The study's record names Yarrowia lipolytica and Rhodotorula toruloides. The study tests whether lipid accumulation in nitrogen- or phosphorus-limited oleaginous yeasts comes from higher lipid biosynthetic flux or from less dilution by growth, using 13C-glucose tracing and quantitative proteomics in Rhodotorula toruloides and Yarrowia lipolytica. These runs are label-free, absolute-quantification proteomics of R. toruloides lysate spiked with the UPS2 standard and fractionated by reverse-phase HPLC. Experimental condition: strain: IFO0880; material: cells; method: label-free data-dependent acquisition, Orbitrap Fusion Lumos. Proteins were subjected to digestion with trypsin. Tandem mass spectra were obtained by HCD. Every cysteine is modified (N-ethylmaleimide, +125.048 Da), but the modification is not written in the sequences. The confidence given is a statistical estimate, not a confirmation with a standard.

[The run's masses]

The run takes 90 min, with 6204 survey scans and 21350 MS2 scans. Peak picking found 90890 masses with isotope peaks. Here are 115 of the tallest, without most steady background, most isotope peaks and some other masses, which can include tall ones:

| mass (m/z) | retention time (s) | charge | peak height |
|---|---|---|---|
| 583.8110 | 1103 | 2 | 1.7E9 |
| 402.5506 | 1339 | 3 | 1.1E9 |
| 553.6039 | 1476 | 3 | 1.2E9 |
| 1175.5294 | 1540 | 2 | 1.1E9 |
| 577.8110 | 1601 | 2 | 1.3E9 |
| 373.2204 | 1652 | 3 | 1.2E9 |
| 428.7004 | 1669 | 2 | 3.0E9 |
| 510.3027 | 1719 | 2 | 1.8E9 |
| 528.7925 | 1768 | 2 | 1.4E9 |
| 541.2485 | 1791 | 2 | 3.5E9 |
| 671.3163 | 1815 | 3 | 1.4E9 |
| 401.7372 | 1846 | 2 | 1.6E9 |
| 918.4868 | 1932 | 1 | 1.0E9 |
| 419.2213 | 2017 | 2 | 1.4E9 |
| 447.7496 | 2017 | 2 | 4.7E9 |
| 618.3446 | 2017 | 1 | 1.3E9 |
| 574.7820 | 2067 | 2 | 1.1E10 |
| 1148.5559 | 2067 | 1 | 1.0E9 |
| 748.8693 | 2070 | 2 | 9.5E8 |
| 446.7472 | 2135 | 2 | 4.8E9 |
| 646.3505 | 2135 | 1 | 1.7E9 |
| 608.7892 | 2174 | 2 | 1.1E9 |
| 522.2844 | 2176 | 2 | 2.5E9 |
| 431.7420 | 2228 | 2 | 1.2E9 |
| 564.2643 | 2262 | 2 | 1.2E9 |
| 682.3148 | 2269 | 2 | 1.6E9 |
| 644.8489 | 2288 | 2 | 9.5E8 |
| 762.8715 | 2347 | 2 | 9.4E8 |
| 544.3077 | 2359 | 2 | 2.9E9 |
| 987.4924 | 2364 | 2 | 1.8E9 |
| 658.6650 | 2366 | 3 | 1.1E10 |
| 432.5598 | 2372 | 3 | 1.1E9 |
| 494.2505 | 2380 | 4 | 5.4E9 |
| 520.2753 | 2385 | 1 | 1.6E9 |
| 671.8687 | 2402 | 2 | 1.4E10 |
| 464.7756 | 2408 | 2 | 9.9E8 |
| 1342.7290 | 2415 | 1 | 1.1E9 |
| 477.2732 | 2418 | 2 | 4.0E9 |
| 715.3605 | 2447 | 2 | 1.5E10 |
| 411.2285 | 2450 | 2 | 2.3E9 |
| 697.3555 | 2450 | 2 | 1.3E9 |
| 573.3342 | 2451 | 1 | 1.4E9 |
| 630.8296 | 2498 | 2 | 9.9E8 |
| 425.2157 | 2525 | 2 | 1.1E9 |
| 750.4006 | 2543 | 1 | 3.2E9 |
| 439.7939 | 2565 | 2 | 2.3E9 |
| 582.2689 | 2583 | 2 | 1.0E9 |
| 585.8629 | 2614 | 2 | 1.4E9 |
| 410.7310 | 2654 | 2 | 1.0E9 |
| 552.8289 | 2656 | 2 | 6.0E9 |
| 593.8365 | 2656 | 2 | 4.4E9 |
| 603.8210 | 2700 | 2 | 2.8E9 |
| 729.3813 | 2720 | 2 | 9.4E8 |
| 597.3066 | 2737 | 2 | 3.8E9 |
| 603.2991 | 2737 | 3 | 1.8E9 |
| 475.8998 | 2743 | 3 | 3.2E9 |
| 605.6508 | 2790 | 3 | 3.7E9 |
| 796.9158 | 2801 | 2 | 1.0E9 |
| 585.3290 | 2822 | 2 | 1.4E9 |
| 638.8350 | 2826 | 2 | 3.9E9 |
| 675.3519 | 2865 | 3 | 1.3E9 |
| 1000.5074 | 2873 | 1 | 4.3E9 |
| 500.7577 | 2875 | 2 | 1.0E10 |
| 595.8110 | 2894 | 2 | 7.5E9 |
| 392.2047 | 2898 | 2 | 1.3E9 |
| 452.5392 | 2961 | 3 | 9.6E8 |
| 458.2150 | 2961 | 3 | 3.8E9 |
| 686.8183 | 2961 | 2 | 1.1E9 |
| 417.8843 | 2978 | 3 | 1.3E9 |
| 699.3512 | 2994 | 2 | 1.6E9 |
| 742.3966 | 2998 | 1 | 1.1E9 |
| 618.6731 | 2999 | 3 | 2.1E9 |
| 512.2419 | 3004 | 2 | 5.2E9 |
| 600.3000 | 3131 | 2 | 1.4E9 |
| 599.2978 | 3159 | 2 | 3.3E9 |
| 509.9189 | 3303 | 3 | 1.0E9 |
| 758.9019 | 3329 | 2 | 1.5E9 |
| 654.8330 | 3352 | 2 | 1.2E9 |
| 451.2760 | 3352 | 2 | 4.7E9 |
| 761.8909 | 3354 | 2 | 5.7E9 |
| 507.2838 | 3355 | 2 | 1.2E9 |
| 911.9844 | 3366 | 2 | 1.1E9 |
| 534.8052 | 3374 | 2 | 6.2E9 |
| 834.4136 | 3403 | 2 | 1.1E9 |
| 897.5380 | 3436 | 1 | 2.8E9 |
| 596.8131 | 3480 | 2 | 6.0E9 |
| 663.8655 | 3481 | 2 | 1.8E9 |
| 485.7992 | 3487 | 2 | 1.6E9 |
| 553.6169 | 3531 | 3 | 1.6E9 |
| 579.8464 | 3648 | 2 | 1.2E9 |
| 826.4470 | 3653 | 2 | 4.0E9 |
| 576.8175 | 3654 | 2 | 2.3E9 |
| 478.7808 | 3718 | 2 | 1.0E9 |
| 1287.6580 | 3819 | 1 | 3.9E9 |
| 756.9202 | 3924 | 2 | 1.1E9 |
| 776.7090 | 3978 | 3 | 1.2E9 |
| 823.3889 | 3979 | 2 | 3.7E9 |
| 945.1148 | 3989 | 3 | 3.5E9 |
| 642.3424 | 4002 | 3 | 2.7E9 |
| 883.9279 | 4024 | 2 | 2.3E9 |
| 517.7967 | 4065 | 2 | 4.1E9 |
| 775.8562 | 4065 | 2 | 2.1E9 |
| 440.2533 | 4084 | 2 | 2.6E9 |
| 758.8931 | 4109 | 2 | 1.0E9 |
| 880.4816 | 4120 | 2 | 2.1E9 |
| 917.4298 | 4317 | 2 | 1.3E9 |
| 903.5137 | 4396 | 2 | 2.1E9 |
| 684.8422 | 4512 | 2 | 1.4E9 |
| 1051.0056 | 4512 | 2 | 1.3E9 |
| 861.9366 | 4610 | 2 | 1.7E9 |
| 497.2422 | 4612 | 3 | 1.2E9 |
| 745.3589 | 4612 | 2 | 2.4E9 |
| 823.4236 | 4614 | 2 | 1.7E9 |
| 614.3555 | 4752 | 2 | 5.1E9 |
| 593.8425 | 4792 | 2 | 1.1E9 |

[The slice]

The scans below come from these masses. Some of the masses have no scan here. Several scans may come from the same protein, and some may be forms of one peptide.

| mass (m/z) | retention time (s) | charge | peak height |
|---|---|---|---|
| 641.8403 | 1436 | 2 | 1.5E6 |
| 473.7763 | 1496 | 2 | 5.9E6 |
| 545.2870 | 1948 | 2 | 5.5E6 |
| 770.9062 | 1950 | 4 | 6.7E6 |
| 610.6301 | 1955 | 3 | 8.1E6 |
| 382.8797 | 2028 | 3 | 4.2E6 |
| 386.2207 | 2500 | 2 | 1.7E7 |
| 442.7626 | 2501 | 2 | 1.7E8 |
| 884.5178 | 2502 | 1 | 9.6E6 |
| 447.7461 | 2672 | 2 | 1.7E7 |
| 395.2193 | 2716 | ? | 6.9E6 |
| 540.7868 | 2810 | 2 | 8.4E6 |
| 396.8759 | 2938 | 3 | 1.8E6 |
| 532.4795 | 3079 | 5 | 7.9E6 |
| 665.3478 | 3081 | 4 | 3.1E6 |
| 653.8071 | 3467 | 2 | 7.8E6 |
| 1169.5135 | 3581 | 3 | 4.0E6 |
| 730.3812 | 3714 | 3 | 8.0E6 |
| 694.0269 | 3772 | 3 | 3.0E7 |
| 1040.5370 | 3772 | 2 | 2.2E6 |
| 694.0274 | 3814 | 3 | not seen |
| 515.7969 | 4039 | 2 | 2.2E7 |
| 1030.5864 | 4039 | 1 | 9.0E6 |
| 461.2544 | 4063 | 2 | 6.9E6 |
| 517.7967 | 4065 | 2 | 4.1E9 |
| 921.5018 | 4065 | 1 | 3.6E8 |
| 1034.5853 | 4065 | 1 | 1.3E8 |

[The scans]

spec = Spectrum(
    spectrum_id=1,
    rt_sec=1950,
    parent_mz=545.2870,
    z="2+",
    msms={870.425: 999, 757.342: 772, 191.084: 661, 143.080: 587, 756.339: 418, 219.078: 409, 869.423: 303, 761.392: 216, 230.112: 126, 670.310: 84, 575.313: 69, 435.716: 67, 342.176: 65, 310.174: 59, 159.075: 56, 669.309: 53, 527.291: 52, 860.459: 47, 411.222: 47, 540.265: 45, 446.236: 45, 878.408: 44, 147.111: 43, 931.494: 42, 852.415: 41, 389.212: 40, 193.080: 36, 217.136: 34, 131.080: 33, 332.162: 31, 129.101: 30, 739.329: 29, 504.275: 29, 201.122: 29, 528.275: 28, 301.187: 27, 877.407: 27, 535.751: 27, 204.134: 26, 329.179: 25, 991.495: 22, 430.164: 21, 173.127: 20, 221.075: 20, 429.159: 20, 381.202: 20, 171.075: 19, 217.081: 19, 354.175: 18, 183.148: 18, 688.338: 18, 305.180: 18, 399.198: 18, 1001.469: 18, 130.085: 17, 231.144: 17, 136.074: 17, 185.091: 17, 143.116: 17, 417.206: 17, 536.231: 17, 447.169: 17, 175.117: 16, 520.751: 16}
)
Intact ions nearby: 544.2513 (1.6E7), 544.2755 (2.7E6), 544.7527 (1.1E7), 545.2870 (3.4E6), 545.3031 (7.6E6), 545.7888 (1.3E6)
Marked peaks:
129.101,y1-H2O
130.085,y1-NH3
131.080,a2
147.111,y1
159.075,b2
201.122,y2-NH3
230.112,b3
301.187,a4
305.180,y3
329.179,b4
381.202,y7^2
504.275,y5
575.313,y6
761.392,y7
860.459,y8
931.494,y9
Rank 1: SAAVWAAQSAK 0.90
Source protein: Uncharacterized protein (FGENESH: predicted gene_12.47, A0A0K3CS67)

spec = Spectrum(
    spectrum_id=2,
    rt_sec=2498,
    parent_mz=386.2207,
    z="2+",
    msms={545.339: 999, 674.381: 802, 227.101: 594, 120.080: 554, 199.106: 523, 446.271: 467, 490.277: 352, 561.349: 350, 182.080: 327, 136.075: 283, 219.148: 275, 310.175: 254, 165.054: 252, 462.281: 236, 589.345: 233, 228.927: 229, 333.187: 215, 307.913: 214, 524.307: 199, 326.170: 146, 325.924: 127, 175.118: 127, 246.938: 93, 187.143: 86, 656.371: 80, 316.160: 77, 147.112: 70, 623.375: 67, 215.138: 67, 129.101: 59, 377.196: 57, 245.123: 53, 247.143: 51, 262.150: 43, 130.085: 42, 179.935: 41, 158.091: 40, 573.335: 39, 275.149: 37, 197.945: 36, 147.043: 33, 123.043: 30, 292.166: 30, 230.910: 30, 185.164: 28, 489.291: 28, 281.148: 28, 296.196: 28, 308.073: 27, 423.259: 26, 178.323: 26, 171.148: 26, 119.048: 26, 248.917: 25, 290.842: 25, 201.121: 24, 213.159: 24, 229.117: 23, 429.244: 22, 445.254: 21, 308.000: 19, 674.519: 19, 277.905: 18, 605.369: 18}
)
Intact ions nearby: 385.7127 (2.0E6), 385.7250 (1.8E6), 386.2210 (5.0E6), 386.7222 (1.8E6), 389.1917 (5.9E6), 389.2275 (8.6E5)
Marked peaks:
158.091,y1-NH3
175.118,y1
185.164,int VI-CO
199.106,a2
201.121,int EV-CO
213.159,int VI
227.101,b2
229.117,int EV
245.123,y2-NH3
262.150,y2
316.160,y3-NH3
326.170,b3
333.187,y3
429.244,y4-NH3
446.271,y4
545.339,y5
656.371,y6-H2O
674.381,y6
Rank 1: PEVIASR 0.99
Source protein: Uncharacterized protein (FGENESH: predicted gene_10.91, A0A0K3CKD2)

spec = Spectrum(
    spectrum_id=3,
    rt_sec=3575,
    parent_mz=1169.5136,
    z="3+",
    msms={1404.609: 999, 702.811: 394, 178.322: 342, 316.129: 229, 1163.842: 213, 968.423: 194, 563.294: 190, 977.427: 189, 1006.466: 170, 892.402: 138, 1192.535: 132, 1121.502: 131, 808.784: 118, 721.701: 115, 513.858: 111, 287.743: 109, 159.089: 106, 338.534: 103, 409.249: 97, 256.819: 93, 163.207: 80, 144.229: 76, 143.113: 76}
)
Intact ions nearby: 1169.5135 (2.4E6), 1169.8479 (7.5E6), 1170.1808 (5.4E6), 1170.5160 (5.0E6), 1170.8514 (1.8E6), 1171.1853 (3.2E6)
Marked peaks:
159.089,imm(W)
316.129,b2
563.294,y5
702.811,y14^2
892.402,b16^2
977.427,b18-H2O^2
1006.466,y10
1121.502,y11
1163.842,parent-NH3^3
1192.535,y12
1404.609,y14
Rank 1: WEMPNERPEIASSQGASTMPDADGNNASGPSFR 0.60
Source protein: Uncharacterized protein (AAT19DRAFT_12200, A0A2T0AFI7), if the peptide is right

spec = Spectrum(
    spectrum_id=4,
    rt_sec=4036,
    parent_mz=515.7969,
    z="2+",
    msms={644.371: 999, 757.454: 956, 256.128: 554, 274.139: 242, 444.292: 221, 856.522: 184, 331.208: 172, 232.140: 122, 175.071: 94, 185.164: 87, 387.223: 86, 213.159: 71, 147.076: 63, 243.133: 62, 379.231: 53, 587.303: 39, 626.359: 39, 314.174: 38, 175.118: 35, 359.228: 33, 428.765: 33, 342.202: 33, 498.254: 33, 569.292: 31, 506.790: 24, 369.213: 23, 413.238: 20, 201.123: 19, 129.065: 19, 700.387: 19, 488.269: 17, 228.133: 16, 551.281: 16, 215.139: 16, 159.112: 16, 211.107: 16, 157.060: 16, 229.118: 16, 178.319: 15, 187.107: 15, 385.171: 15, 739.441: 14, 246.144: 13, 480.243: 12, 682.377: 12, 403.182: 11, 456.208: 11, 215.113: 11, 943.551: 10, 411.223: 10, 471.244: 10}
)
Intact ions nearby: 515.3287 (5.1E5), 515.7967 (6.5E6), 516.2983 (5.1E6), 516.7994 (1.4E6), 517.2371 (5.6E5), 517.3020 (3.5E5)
Marked peaks:
147.076,a2
157.060,b2-H2O
159.112,int SV-CO
175.071,b2
175.118,y1
185.164,int VL-CO
187.107,int SV
213.159,int VL
215.113,y2-NH3
215.139,int LE-CO
232.140,y2
243.133,int LE
246.144,a3
256.128,b3-H2O
274.139,b3
314.174,y6-NH3^2
331.208,y3
342.202,int VLE
359.228,a4
369.213,b4-H2O
379.231,y7^2
387.223,b4
413.238,int VLEA
428.765,y8^2
444.292,y4
498.254,b5-H2O
506.790,parent-H2O^2
569.292,b6-H2O
587.303,b6
626.359,y6-H2O
644.371,y6
682.377,b7-H2O
700.387,b7
739.441,y7-H2O
757.454,y7
856.522,y8
943.551,y9
Rank 1: SSVLEAIVGR 0.99
Source protein: dynamin GTPase (Rt10032_c21g6494, A0A511KQ26)

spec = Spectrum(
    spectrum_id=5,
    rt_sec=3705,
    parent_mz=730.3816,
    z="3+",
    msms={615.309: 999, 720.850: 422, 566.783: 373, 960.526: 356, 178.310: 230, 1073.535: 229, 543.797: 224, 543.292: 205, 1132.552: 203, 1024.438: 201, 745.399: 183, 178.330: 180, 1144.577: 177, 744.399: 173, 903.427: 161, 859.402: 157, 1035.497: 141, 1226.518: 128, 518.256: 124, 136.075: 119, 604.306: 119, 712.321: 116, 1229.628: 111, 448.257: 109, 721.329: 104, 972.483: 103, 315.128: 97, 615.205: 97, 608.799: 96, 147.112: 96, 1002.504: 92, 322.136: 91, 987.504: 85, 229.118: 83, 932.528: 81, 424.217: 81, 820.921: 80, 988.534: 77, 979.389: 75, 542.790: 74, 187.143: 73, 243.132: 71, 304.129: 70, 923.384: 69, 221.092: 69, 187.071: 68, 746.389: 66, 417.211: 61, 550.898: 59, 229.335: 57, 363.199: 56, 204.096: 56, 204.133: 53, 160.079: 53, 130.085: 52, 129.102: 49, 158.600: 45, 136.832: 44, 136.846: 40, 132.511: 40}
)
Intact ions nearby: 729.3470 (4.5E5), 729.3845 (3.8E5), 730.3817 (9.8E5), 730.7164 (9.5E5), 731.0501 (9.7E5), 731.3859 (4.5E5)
Marked peaks:
363.199,y3
424.217,int PPAAS
518.256,y11^2
566.783,y12^2
615.309,y13^2
932.528,a9
960.526,b9
1002.504,y20-NH3^2
1035.497,y11
1132.552,y12
1229.628,y13
Rank 1: APHLFSPPIPPPAASTSASTSR 0.60
Source protein: Uncharacterized protein (FGENESH: predicted gene_6.138, A0A0K3CFR7), if the peptide is right

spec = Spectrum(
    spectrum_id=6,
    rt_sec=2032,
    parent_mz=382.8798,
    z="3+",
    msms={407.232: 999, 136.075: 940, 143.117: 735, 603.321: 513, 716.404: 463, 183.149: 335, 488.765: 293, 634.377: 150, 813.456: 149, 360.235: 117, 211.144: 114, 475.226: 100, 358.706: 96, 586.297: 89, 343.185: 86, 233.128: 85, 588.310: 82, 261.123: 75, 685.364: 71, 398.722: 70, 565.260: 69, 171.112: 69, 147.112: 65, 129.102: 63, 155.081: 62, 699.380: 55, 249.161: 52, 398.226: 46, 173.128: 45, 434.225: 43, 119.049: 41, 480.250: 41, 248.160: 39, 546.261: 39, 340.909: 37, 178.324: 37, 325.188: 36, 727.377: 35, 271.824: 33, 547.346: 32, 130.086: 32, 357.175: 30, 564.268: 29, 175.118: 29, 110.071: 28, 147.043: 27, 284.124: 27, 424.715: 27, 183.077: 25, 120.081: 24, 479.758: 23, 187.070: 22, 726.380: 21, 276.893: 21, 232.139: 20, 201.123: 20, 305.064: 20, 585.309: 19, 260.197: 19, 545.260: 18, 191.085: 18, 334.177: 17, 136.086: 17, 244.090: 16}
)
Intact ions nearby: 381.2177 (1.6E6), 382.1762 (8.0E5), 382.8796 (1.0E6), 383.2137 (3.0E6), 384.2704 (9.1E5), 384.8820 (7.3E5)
Marked peaks:
129.102,y1-H2O
130.086,y1-NH3
136.075,imm(Y)
143.117,a2
147.112,y1
171.112,b2
183.149,int PL-CO
187.070,int EG
211.144,int PL
233.128,int YP-CO
244.090,int NE
261.123,int YP
271.824,y7^3
325.188,int PLN
334.177,b3
357.175,int LNE
358.706,y6^2
360.235,y3
398.226,y7-H2O^2
398.722,y7-NH3^2
407.232,y7^2
479.758,y8-H2O^2
480.250,y8-NH3^2
488.765,y8^2
585.309,y5-H2O
586.297,y5-NH3
603.321,y5
699.380,y6-NH3
716.404,y6
813.456,y7
Rank 1: GLYPLNEGRK 0.99
Source protein: glucan 1,4-alpha-glucosidase (AAT19DRAFT_14743, A0A2T0A8P9)

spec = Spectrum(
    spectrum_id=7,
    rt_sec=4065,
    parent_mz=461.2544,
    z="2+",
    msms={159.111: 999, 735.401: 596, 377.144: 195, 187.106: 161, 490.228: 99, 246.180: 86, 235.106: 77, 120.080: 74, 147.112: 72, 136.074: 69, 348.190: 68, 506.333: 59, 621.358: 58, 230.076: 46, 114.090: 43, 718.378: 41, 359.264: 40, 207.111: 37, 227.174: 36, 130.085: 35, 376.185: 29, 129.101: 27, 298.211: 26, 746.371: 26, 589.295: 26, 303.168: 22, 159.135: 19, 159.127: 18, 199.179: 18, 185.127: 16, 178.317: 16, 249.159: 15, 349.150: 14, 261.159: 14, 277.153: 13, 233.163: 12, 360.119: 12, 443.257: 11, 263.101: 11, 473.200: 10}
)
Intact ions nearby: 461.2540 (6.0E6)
Marked peaks:
120.080,imm(F)
129.101,y1-H2O
130.085,y1-NH3
147.112,y1
159.111,a2
187.106,b2
230.076,int ND
233.163,int FI-CO
235.106,int DF-CO
246.180,y2
261.159,int FI
263.101,int DF
359.264,y3
376.185,int DFI
377.144,int NDF
490.228,int NDFI
506.333,y4
621.358,y5
718.378,y6-NH3
735.401,y6
Rank 1: SVNDFIVK 0.99
Source protein: Acetyltransferase component of pyruvate dehydrogenase complex (RHTO0S_08e01816g, A0A061B0V2)

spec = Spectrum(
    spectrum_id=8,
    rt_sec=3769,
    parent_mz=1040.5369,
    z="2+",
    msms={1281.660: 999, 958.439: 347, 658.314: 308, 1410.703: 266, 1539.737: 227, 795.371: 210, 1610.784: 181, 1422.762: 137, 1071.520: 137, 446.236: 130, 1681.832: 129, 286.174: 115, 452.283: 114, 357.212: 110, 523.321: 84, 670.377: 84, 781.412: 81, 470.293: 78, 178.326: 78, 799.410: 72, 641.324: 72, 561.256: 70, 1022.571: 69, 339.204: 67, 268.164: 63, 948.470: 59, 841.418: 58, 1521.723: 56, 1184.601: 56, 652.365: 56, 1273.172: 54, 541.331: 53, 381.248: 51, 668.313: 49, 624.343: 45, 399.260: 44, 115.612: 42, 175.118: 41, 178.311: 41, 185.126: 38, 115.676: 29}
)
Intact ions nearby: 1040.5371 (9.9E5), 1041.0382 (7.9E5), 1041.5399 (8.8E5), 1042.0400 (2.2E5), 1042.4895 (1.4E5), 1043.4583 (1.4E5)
Marked peaks:
175.118,y1
185.126,b2
268.164,b3-H2O
286.174,b3
357.212,int ATLA
381.248,b4-H2O
399.260,b4
446.236,y4
452.283,b5-H2O
470.293,b5
523.321,b6-H2O
541.331,b6
561.256,y5
641.324,y11^2
652.365,b7-H2O
658.314,y6
670.377,b7
781.412,b8-H2O
795.371,y7
799.410,b8
841.418,y15^2
948.470,y17^2
958.439,y8
1071.520,y9
1184.601,y10
1281.660,y11
1410.703,y12
1422.762,b13
1521.723,y13-H2O
1539.737,y13
1610.784,y14
1681.832,y15
Rank 1: LATLAAEEPLIYHPDAAER 0.99
Source protein: dynamin GTPase (Rt10032_c21g6494, A0A511KQ26)

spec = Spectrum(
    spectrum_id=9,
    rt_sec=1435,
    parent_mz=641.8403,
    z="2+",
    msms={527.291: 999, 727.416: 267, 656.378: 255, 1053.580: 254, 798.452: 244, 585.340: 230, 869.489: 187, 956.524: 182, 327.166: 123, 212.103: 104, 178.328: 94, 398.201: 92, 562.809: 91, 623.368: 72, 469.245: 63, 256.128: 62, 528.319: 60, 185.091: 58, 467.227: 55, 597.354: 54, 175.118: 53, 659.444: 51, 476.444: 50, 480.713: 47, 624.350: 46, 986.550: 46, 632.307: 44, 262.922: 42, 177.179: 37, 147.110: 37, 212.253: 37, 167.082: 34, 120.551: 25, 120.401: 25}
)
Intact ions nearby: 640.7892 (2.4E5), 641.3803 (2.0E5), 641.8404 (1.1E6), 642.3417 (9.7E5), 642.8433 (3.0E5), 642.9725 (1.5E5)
Marked peaks:
167.082,int PS-H2O
185.091,int PS
212.103,b3-H2O
327.166,b4
467.227,b6-H2O
469.245,int PSAAAA
527.291,y13^2
528.319,y6
562.809,y14^2
585.340,y7
656.378,y8
727.416,y9
798.452,y10
869.489,y11
956.524,y12
1053.580,y13
Rank 1: ASAPSAAAAGPAAAAK 0.99
Source protein: Acetyltransferase component of pyruvate dehydrogenase complex (RHTO0S_08e01816g, A0A061B0V2)

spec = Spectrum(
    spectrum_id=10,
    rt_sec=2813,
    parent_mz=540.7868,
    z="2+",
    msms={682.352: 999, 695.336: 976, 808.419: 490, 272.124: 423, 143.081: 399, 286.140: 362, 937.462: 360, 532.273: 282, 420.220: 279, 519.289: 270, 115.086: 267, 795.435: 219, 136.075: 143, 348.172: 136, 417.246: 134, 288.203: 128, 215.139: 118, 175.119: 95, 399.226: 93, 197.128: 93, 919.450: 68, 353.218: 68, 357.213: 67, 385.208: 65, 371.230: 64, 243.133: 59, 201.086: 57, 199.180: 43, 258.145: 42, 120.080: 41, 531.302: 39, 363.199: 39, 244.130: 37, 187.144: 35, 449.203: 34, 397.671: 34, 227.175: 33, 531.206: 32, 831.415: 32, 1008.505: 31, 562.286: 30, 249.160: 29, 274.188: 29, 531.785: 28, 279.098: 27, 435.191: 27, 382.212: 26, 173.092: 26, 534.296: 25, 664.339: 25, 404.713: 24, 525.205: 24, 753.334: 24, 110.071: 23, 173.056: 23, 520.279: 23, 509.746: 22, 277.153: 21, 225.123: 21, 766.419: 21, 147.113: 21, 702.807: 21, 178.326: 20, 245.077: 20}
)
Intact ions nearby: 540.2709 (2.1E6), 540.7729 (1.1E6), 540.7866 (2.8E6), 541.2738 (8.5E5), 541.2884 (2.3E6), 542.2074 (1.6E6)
Marked peaks:
136.075,imm(Y)
173.056,b2
175.119,y1
258.145,a3
286.140,b3
363.199,y3
371.230,a4
399.226,b4
420.220,y4
519.289,y5
531.785,parent-H2O^2
532.273,parent-NH3^2
534.296,a5
562.286,b5
664.339,y6-H2O
682.352,y6
795.435,y7
Rank 1: GDLIYVGTSR 0.99
Source protein: WD40-repeat-containing domain protein (AAT19DRAFT_10337, A0A2T0A0F5)
Apparently also in the isolation window: AAEIYDELR [z=2] - b2 143.081, b3 272.124, y2 288.203, b4 385.208, y3 417.246, y5 695.336, y6 808.419, y7 937.462, y8 1008.505

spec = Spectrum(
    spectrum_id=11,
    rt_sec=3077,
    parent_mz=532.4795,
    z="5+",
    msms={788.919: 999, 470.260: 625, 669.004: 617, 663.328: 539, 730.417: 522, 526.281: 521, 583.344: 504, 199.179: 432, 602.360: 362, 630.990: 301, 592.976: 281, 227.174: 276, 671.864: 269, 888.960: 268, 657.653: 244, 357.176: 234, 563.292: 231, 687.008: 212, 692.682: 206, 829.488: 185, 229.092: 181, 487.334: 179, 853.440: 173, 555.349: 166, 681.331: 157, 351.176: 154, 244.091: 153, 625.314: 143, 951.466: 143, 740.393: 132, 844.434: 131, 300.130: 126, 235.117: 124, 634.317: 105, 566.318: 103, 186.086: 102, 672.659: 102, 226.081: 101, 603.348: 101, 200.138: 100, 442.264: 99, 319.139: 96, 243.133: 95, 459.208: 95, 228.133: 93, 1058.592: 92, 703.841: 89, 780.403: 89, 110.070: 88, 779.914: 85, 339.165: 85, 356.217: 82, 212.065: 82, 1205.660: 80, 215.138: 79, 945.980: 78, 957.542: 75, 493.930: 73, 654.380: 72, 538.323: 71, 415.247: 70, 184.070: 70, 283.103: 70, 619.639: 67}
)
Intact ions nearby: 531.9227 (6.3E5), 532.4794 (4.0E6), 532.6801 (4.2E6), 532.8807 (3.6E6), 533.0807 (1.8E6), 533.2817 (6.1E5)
Marked peaks:
110.070,imm(H)
186.086,int AN
199.179,a2
200.138,y3-NH3^2
215.138,int LE-CO
226.081,int EN-H2O
227.174,b2
228.133,int NL
229.092,int NN
235.117,int PH
243.133,int LE
244.091,int EN
300.130,int ANN
339.165,int LEN-H2O
356.217,b3
357.176,int LEN
415.247,y7^2
442.264,a4
470.260,b4
487.334,y4
493.930,y12^3
526.281,y13^3
555.349,a5
566.318,b5-NH3
583.344,b5
592.976,y15^3
602.360,y5
630.990,y16^3
654.380,b6
669.004,y17^3
671.864,y11^2
692.682,y18^3
730.417,y6
740.393,y12^2
779.914,y13-H2O^2
780.403,y13-NH3^2
788.919,y13^2
829.488,y7
844.434,y14-H2O^2
853.440,y14^2
888.960,y15^2
945.980,y16^2
957.542,y8
1058.592,y9
1205.660,y10
Rank 1: ILENLANNAEPHHFTQVQDAIRK 0.99
Source protein: Uncharacterized protein (FGENESH: predicted gene_10.91, A0A0K3CKD2)

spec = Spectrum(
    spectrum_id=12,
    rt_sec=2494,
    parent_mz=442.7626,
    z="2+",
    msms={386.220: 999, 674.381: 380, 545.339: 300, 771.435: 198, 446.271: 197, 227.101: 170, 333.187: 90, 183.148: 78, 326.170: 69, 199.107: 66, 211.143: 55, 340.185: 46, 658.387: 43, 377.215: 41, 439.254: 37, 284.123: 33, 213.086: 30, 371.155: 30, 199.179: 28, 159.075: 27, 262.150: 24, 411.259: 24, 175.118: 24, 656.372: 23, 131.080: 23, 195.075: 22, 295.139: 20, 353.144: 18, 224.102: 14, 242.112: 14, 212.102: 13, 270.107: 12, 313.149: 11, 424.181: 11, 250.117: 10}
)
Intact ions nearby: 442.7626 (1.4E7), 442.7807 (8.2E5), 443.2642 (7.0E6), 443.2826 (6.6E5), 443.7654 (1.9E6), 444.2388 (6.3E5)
Against scan 2, the neutral mass is about 113.08 Da heavier. The two peak together, so the shorter may have broken off the longer in the ion source. Shared peaks include that scan's y1, y2, y3, y4, y5 and y6. Shifted by that mass: scan 2's b2 to 340.185 (b3 here), b3 to 439.254 (b4 here).
Marked peaks:
131.080,int AS-CO
159.075,int AS
175.118,y1
183.148,a2
199.107,int PE-CO
211.143,b2
227.101,int PE
262.150,y2
326.170,int PEV
333.187,y3
340.185,b3
377.215,y7-H2O^2
386.220,y7^2
411.259,a4
439.254,b4
446.271,y4
545.339,y5
656.372,y6-H2O
674.381,y6
771.435,y7
Rank 1: LPEVIASR 0.99
Source protein: Uncharacterized protein (FGENESH: predicted gene_10.91, A0A0K3CKD2)

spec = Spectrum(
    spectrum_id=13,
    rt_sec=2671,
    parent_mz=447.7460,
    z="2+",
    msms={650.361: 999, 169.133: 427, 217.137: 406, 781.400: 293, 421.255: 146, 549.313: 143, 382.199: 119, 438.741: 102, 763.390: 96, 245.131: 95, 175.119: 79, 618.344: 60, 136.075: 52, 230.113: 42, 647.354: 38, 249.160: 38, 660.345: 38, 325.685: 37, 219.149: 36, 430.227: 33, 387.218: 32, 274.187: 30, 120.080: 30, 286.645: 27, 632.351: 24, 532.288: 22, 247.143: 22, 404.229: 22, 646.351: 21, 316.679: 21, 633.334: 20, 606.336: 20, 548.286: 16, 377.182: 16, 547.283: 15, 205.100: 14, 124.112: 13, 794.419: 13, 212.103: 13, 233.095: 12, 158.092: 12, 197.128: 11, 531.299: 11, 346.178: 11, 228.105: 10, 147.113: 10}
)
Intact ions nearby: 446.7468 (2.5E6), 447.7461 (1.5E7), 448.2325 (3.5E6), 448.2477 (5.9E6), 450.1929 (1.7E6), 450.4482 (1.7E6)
Marked peaks:
120.080,imm(F)
158.092,y1-NH3
175.119,y1
205.100,int MT-CO
212.103,int TQ-H2O
217.137,a2
219.149,int FV-CO
230.113,int TQ
233.095,int MT
245.131,b2
247.143,int FV
274.187,y2
316.679,y5-H2O^2
325.685,y5^2
346.178,b3
377.182,int TQF
382.199,y6-H2O^2
404.229,y3-NH3
421.255,y3
438.741,parent-H2O^2
531.299,y4-H2O
532.288,y4-NH3
549.313,y4
632.351,y5-H2O
633.334,y5-NH3
650.361,y5
763.390,y6-H2O
781.400,y6
Rank 1: LMTQFVR 0.99
Source protein: dynamin GTPase (FGENESH: predicted gene_9.12, A0A0K3CK64)

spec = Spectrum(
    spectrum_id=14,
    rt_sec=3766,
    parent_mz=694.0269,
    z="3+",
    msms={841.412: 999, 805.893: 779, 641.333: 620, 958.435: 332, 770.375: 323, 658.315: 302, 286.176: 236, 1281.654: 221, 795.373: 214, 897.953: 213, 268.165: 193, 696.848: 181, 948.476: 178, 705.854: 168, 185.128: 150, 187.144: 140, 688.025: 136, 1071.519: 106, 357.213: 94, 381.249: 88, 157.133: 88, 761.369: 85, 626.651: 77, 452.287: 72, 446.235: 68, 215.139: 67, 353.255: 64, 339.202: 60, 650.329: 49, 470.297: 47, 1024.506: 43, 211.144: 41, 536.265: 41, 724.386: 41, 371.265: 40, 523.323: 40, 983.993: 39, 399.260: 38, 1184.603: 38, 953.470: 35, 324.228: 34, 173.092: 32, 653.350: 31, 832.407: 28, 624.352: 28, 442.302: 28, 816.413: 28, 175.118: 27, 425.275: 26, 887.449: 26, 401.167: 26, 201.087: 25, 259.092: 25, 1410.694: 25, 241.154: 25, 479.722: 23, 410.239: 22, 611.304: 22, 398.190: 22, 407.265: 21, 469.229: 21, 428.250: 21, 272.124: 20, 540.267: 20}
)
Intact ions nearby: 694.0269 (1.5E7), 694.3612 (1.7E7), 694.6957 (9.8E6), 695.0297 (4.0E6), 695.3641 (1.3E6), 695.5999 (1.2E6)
The same neutral mass as scan 8, in a different charge state and at about the same time. The peaks in common include scan 8's y8, y9, y10, y11, y11^2, y12, y15^2 and y17^2.
Marked peaks:
157.133,a2
173.092,int AT
175.118,y1
185.128,b2
187.144,int TL-CO
201.087,int AE
211.144,int PL
215.139,int TL
259.092,int EE
268.165,b3-H2O
272.124,int AAE
286.176,b3
324.228,int PLI
357.213,int ATLA
371.265,a4
381.249,b4-H2O
398.190,y7^2
399.260,b4
401.167,int AAEE
442.302,a5
446.235,y4
452.287,b5-H2O
469.229,int EEPL
470.297,b5
479.722,y8^2
523.323,b6-H2O
536.265,y9^2
624.352,int PLIYH
641.333,y11^2
658.315,y6
688.025,parent-H2O^3
696.848,y12-H2O^2
705.854,y12^2
761.369,y13-H2O^2
770.375,y13^2
795.373,y7
805.893,y14^2
832.407,y15-H2O^2
841.412,y15^2
897.953,y16^2
948.476,y17^2
958.435,y8
983.993,y18^2
1071.519,y9
1184.603,y10
1281.654,y11
1410.694,y12
Rank 1: LATLAAEEPLIYHPDAAER 0.99
Source protein: dynamin GTPase (Rt10032_c21g6494, A0A511KQ26)

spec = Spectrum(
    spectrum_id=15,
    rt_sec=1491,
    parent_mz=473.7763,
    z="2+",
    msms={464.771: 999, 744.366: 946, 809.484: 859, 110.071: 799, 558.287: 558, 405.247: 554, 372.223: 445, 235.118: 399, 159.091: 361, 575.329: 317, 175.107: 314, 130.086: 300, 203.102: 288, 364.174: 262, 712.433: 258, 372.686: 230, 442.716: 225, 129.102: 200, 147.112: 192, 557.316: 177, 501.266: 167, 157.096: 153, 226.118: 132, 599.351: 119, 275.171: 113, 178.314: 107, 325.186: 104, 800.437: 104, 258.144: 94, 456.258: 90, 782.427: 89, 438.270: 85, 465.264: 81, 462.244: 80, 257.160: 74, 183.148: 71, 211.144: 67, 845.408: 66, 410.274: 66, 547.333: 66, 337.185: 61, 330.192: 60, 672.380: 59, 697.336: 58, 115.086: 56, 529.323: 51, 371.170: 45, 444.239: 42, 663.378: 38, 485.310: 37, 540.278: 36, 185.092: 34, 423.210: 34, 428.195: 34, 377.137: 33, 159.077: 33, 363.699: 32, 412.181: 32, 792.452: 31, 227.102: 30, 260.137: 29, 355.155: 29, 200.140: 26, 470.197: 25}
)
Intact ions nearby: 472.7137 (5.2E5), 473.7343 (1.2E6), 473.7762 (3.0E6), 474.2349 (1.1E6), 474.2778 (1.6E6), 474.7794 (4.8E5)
Marked peaks:
110.071,imm(H)
129.102,y1-H2O
130.086,y1-NH3
147.112,y1
183.148,int PL-CO
211.144,int PL
226.118,int PQ
235.118,b2
257.160,y2-H2O
258.144,y2-NH3
275.171,y2
325.186,int PLN
330.192,b3-H2O
372.223,y3
405.247,y7^2
438.270,int PLNI
444.239,b4-H2O
462.244,b4
464.771,parent-H2O^2
465.264,parent-NH3^2
485.310,y4
547.333,a5
557.316,b5-H2O
575.329,b5
599.351,y5
663.378,int PLNIPQ
672.380,b6
712.433,y6
782.427,b7-H2O
792.452,y7-NH3
800.437,b7
809.484,y7
Rank 1: HPLNIPQK 0.99
Source protein: Uncharacterized protein (FGENESH: predicted gene_12.47, A0A0K3CS67)
Apparently also in the isolation window: TTWGPEQK [z=2] - b2 203.102, y4 501.266, y5 558.287, y6 744.366, y7 845.408

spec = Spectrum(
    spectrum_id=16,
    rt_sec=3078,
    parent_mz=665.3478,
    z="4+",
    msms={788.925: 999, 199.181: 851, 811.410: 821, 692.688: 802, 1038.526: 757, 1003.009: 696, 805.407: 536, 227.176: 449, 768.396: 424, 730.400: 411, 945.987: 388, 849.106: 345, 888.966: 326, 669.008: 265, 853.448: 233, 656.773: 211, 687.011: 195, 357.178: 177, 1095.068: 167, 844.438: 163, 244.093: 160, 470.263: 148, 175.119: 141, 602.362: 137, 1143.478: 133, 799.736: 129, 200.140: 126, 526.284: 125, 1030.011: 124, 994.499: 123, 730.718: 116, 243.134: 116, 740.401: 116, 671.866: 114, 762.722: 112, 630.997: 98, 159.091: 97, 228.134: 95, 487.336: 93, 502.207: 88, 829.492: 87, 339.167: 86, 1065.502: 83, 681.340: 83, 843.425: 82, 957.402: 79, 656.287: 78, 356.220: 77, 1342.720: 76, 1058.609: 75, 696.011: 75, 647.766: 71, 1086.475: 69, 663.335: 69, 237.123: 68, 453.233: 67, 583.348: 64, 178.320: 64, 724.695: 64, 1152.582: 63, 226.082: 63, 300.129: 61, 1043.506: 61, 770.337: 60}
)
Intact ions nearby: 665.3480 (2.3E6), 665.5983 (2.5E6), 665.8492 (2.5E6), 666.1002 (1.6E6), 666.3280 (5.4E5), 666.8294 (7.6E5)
Same neutral mass as scan 11, in a different charge state and at about the same time. The peaks in common include that scan's y13^2, y13^3, y14^2, y15^2, y16^2, y16^3, y17^3 and y18^3.
Marked peaks:
199.181,a2
200.140,y3-NH3^2
226.082,int EN-H2O
227.176,b2
228.134,int NL
243.134,int LE
244.093,int EN
300.129,int ANN
339.167,int LEN-H2O
356.220,b3
357.178,int LEN
453.233,b4-NH3
470.263,b4
487.336,y4
526.284,y13^3
583.348,b5
602.362,y5
630.997,y16^3
669.008,y17^3
671.866,y11^2
692.688,y18^3
724.695,b19^3
740.401,y12^2
768.396,y20^3
788.925,y13^2
811.410,y21^3
829.492,y7
844.438,y14-H2O^2
849.106,y22^3
853.448,y14^2
888.966,y15^2
945.987,y16^2
994.499,y17-NH3^2
1003.009,y17^2
1030.011,y18-NH3^2
1038.526,y18^2
1058.609,y9
1095.068,y19^2
1342.720,y11
Rank 1: ILENLANNAEPHHFTQVQDAIRK 0.99
Source protein: Uncharacterized protein (FGENESH: predicted gene_10.91, A0A0K3CKD2)

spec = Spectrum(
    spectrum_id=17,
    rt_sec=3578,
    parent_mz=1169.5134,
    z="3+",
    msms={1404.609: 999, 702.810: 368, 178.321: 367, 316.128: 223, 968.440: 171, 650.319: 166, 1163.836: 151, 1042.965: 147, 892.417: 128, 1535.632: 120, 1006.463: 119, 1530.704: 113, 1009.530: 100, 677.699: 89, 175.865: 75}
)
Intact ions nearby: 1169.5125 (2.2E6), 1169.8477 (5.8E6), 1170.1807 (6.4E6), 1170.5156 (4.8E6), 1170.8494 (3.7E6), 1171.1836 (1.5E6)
Marked peaks:
316.128,b2
650.319,y6
702.810,y14^2
892.417,b16^2
1006.463,y10
1042.965,b19-H2O^2
1163.836,parent-NH3^3
1404.609,y14
1530.704,y30^2
1535.632,y15
Rank 1: WEMPNERPEIASSQGASTMPDADGNNASGPSFR 0.60
Source protein: Uncharacterized protein (AAT19DRAFT_12200, A0A2T0AFI7), if the peptide is right

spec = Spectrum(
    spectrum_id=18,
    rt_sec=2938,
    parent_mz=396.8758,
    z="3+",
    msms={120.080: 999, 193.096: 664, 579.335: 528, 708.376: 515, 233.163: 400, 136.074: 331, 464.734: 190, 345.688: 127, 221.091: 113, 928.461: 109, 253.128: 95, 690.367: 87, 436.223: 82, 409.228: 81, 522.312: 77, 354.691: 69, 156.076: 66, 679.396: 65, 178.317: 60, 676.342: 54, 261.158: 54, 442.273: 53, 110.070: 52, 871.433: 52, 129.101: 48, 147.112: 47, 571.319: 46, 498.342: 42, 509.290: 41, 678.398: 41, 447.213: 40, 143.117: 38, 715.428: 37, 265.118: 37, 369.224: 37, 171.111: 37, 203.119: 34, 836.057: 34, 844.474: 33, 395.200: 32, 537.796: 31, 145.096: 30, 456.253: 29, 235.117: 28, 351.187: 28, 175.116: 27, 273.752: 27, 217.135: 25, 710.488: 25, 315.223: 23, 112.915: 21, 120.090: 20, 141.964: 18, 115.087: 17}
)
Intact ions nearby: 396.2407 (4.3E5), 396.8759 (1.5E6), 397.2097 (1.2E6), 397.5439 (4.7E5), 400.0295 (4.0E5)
Marked peaks:
110.070,imm(H)
120.080,imm(F)
136.074,imm(Y)
143.117,int LG-CO
156.076,y1
171.111,int LG
193.096,int GY-CO
221.091,int GY
233.163,a2
235.117,y2-H2O
253.128,y2
261.158,b2
345.688,y6-H2O^2
354.691,y6^2
409.228,y3
436.223,y7^2
456.253,int EGLR
464.734,y8^2
522.312,y4
579.335,y5
690.367,y6-H2O
708.376,y6
871.433,y7
928.461,y8
Rank 1: FLGYEGLRPH 0.99
Source protein: Uncharacterized protein (FGENESH: predicted gene_12.47, A0A0K3CS67)

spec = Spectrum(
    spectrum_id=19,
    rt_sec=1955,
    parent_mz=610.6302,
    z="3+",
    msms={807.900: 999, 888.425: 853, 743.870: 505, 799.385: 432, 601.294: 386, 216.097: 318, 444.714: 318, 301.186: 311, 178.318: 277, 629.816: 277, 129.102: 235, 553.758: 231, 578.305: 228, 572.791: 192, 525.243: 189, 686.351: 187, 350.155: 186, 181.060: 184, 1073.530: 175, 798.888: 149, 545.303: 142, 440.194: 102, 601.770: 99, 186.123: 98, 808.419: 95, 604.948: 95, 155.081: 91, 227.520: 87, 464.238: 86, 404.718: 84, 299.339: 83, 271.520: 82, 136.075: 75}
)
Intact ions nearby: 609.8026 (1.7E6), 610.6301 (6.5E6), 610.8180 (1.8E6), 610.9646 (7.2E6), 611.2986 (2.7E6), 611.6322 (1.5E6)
Marked peaks:
186.123,int GK
216.097,b2
444.714,y7^2
545.303,y4
572.791,y10^2
604.948,parent-NH3^3
629.816,y11^2
686.351,y12^2
743.870,y13^2
798.888,y14-H2O^2
799.385,y14-NH3^2
807.900,y14^2
888.425,y7
1073.530,y9
Rank 1: SQQDINAGKPMDEQIR 0.99
Source protein: dynamin GTPase (FGENESH: predicted gene_9.12, A0A0K3CK64)

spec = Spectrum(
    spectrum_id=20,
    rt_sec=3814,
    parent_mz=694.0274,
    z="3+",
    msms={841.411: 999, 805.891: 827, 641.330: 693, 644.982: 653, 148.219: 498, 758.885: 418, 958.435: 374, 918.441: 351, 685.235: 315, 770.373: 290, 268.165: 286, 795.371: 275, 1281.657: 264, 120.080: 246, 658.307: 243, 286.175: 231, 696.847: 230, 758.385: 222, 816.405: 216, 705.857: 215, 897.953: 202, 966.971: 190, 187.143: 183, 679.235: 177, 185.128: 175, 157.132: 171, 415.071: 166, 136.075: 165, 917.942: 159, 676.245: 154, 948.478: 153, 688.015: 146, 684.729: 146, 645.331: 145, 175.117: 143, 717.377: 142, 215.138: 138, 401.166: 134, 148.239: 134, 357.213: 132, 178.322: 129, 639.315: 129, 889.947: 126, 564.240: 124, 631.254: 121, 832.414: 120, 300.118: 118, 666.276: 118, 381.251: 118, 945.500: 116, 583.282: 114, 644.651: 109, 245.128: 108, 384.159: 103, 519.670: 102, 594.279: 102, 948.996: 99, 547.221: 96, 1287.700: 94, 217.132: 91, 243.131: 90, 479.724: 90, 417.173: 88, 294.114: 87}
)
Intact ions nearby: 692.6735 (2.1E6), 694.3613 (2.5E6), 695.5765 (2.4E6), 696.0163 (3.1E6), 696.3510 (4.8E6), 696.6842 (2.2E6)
Same neutral mass as scan 8, at another charge. Recurring here: that scan's y1, y6, y7, y8, y11, y11^2, y15^2 and y17^2.
Marked peaks:
136.075,imm(Y)
157.132,a2
175.117,y1
185.128,b2
187.143,int TL-CO
215.138,int TL
268.165,b3-H2O
286.175,b3
357.213,int ATLA
381.251,b4-H2O
401.166,int AAEE
479.724,y8^2
641.330,y11^2
658.307,y6
688.015,parent-H2O^3
696.847,y12-H2O^2
705.857,y12^2
770.373,y13^2
795.371,y7
805.891,y14^2
832.414,y15-H2O^2
841.411,y15^2
897.953,y16^2
948.478,y17^2
958.435,y8
1281.657,y11
Rank 1: LATLAAEEPLIYHPDAAER 0.99
Source protein: dynamin GTPase (Rt10032_c21g6494, A0A511KQ26)

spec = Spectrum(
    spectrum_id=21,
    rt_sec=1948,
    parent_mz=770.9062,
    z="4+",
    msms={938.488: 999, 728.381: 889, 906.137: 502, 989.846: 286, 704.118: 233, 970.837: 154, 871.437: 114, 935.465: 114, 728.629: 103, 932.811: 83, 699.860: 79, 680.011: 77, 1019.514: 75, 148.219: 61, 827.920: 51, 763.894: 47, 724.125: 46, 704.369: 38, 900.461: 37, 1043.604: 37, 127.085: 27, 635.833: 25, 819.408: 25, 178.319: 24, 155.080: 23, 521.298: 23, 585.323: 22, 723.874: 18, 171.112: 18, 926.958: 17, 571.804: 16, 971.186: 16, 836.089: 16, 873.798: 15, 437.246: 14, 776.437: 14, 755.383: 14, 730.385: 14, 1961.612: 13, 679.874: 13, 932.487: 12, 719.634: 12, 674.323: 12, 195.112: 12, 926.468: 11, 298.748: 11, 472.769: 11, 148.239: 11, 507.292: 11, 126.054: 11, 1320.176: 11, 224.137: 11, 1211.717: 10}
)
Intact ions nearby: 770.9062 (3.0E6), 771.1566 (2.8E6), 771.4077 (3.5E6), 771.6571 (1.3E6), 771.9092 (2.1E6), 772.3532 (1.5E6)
Marked peaks:
127.085,int GP-CO
155.080,int GP
171.112,b2
195.112,int PP
571.804,y10^2
635.833,y11^2
680.011,y18^3
699.860,y12^2
704.118,y25^4
704.369,y25^4 isotope
728.381,y26^4
728.629,y26^4 isotope
730.385,y7
755.383,y13-NH3^2
763.894,y13^2
819.408,y14-NH3^2
827.920,y14^2
836.089,y22^3
871.437,y15^2
906.137,y24^3
926.468,y16-H2O^2
926.958,y16-NH3^2
935.465,y16^2
938.488,y25^3
970.837,y26^3
989.846,y27^3
1019.514,y18^2
1043.604,b10
Rank 1: IGPPPIRPSQPAQSQQQQQQRPQSTAAR 0.99
Source protein: glucan 1,4-alpha-glucosidase (AAT19DRAFT_14743, A0A2T0A8P9)

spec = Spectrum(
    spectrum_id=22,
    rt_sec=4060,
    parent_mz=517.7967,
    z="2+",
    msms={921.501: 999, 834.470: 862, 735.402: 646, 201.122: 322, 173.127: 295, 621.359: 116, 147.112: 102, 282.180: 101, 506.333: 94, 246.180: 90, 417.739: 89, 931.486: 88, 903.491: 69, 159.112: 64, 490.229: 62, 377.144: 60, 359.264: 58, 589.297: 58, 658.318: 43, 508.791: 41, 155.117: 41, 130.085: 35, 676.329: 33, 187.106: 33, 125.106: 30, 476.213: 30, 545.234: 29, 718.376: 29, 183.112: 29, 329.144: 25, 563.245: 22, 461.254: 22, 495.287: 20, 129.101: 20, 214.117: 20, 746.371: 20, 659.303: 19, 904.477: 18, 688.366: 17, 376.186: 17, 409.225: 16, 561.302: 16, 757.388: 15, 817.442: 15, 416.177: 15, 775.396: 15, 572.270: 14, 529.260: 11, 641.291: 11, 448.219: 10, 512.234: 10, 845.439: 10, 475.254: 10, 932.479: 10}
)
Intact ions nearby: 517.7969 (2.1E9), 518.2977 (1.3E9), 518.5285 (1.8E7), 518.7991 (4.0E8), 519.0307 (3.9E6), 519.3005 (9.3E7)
Against scan 7, this peptide measures about 113.08 Da heavier. The two peak together, so the shorter may have broken off the longer in the ion source. Recurring here: scan 7's y1, y2, y3, y4, y5 and y6.
Marked peaks:
129.101,y1-H2O
130.085,y1-NH3
147.112,y1
159.112,int SV-CO
173.127,a2
183.112,b2-H2O
187.106,int SV
201.122,b2
214.117,int VN
246.180,y2
282.180,b3-H2O
329.144,int VND
359.264,y3
376.186,int DFI
377.144,int NDF
409.225,y7-NH3^2
416.177,int SVND
417.739,y7^2
461.254,y8^2
475.254,int DFIV
476.213,int VNDF
490.229,int NDFI
506.333,y4
508.791,parent-H2O^2
512.234,b5-NH3
529.260,b5
621.359,y5
658.318,b6-H2O
659.303,b6-NH3
676.329,b6
718.376,y6-NH3
735.402,y6
817.442,y7-NH3
834.470,y7
903.491,y8-H2O
904.477,y8-NH3
921.501,y8
Rank 1: LSVNDFIVK 0.99
Source protein: Acetyltransferase component of pyruvate dehydrogenase complex (RHTO0S_08e01816g, A0A061B0V2)

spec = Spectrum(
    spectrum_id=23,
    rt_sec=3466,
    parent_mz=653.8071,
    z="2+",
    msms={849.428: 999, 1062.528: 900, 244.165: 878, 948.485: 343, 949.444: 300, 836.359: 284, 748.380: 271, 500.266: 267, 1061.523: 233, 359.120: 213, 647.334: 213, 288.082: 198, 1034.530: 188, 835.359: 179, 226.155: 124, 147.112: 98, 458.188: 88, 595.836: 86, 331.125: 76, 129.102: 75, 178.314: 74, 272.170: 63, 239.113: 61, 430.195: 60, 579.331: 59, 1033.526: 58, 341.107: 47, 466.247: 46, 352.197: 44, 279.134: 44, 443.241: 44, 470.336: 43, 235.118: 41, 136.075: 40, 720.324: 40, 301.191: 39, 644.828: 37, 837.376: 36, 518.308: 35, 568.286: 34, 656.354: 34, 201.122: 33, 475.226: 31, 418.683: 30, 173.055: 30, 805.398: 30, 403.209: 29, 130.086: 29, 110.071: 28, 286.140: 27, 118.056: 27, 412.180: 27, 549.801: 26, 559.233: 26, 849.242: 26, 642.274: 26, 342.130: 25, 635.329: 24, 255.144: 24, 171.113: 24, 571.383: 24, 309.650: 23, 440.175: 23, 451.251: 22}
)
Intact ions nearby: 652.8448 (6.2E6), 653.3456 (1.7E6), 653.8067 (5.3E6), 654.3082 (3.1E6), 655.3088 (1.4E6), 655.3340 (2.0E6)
Marked peaks:
173.055,b2
255.144,y2-NH3
272.170,y2
286.140,int DAV
288.082,b3
331.125,a4
341.107,b4-H2O
359.120,b4
403.209,y3
430.195,a5
440.175,b5-H2O
458.188,b5
500.266,y4
559.233,b6
642.274,b7-H2O
647.334,y5
748.380,y6
849.428,y7
948.485,y8
Rank 1: GDDAVTTFPMPR 0.99
Source protein: NudC domain-containing protein 1 (FGENESH: predicted gene_5.604, A0A0K3CE39)

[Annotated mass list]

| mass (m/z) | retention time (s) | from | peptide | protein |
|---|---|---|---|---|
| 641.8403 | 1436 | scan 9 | ASAPSAAAAGPAAAAK | Acetyltransferase component of pyruvate dehydrogenase complex (A0A061B0V2) |
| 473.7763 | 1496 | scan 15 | HPLNIPQK | Uncharacterized protein (A0A0K3CS67) |
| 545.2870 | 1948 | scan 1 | SAAVWAAQSAK | Uncharacterized protein (A0A0K3CS67) |
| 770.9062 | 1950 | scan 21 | IGPPPIRPSQPAQSQQQQQQRPQSTAAR | glucan 1,4-alpha-glucosidase (A0A2T0A8P9) |
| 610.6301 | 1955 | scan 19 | SQQDINAGKPMDEQIR | dynamin GTPase (A0A0K3CK64) |
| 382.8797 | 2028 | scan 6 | GLYPLNEGRK | glucan 1,4-alpha-glucosidase (A0A2T0A8P9) |
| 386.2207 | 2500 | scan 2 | PEVIASR | Uncharacterized protein (A0A0K3CKD2) |
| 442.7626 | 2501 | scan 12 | LPEVIASR | Uncharacterized protein (A0A0K3CKD2) |
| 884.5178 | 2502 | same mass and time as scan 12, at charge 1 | LPEVIASR | Uncharacterized protein (A0A0K3CKD2) |
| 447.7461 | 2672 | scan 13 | LMTQFVR | dynamin GTPase (A0A0K3CK64) |
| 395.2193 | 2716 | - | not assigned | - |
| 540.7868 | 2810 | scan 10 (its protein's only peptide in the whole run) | GDLIYVGTSR | WD40-repeat-containing domain protein (A0A2T0A0F5) (rests on one peptide) |
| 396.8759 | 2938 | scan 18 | FLGYEGLRPH | Uncharacterized protein (A0A0K3CS67) |
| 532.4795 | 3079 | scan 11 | ILENLANNAEPHHFTQVQDAIRK | Uncharacterized protein (A0A0K3CKD2) |
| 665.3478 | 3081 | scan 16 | ILENLANNAEPHHFTQVQDAIRK | Uncharacterized protein (A0A0K3CKD2) |
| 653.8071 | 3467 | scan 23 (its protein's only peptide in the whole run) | GDDAVTTFPMPR | NudC domain-containing protein 1 (A0A0K3CE39) (rests on one peptide) |
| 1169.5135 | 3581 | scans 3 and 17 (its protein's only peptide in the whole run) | WEMPNERPEIASSQGASTMPDADGNNASGPSFR (uncertain) | Uncharacterized protein (A0A2T0AFI7), if the peptide is right (rests on one peptide) |
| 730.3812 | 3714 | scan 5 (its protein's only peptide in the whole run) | APHLFSPPIPPPAASTSASTSR (uncertain) | Uncharacterized protein (A0A0K3CFR7), if the peptide is right (rests on one peptide) |
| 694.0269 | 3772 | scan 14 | LATLAAEEPLIYHPDAAER | dynamin GTPase (A0A511KQ26) |
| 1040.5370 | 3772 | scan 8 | LATLAAEEPLIYHPDAAER | dynamin GTPase (A0A511KQ26) |
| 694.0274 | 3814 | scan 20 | LATLAAEEPLIYHPDAAER | dynamin GTPase (A0A511KQ26) |
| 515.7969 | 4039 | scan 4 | SSVLEAIVGR | dynamin GTPase (A0A511KQ26) |
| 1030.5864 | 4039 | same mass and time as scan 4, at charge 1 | SSVLEAIVGR | dynamin GTPase (A0A511KQ26) |
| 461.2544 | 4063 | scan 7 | SVNDFIVK | Acetyltransferase component of pyruvate dehydrogenase complex (A0A061B0V2) |
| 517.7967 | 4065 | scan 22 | LSVNDFIVK | Acetyltransferase component of pyruvate dehydrogenase complex (A0A061B0V2) |
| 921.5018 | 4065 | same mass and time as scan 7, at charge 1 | SVNDFIVK | Acetyltransferase component of pyruvate dehydrogenase complex (A0A061B0V2) |
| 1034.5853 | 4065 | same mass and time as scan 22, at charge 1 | LSVNDFIVK | Acetyltransferase component of pyruvate dehydrogenase complex (A0A061B0V2) |

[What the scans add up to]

- Scans 1, 15 and 18: 3 peptides of Uncharacterized protein (FGENESH: predicted gene_12.47, A0A0K3CS67). These scans cover residues 115-124, 212-219 and 319-329 of its 521 residues.
- Scans 2, 11, 12 and 16: 3 peptides of Uncharacterized protein (FGENESH: predicted gene_10.91, A0A0K3CKD2). These scans cover residues 119-141 and 154-161 of its 339 residues.
- Scans 4, 8, 14 and 20: 2 peptides of dynamin GTPase (Rt10032_c21g6494, A0A511KQ26). These scans cover residues 260-269 and 661-679 of its 950 residues.
- Scans 6 and 21: 2 peptides of glucan 1,4-alpha-glucosidase (AAT19DRAFT_14743, A0A2T0A8P9). These scans cover residues 13-40 and 409-418 of its 628 residues.
- Scans 7, 9 and 22: 3 peptides of Acetyltransferase component of pyruvate dehydrogenase complex (RHTO0S_08e01816g, A0A061B0V2). These scans cover residues 311-326 and 404-412 of its 578 residues.
- Scans 13 and 19: 2 peptides of dynamin GTPase (FGENESH: predicted gene_9.12, A0A0K3CK64). These scans cover residues 273-288 and 368-374 of its 862 residues.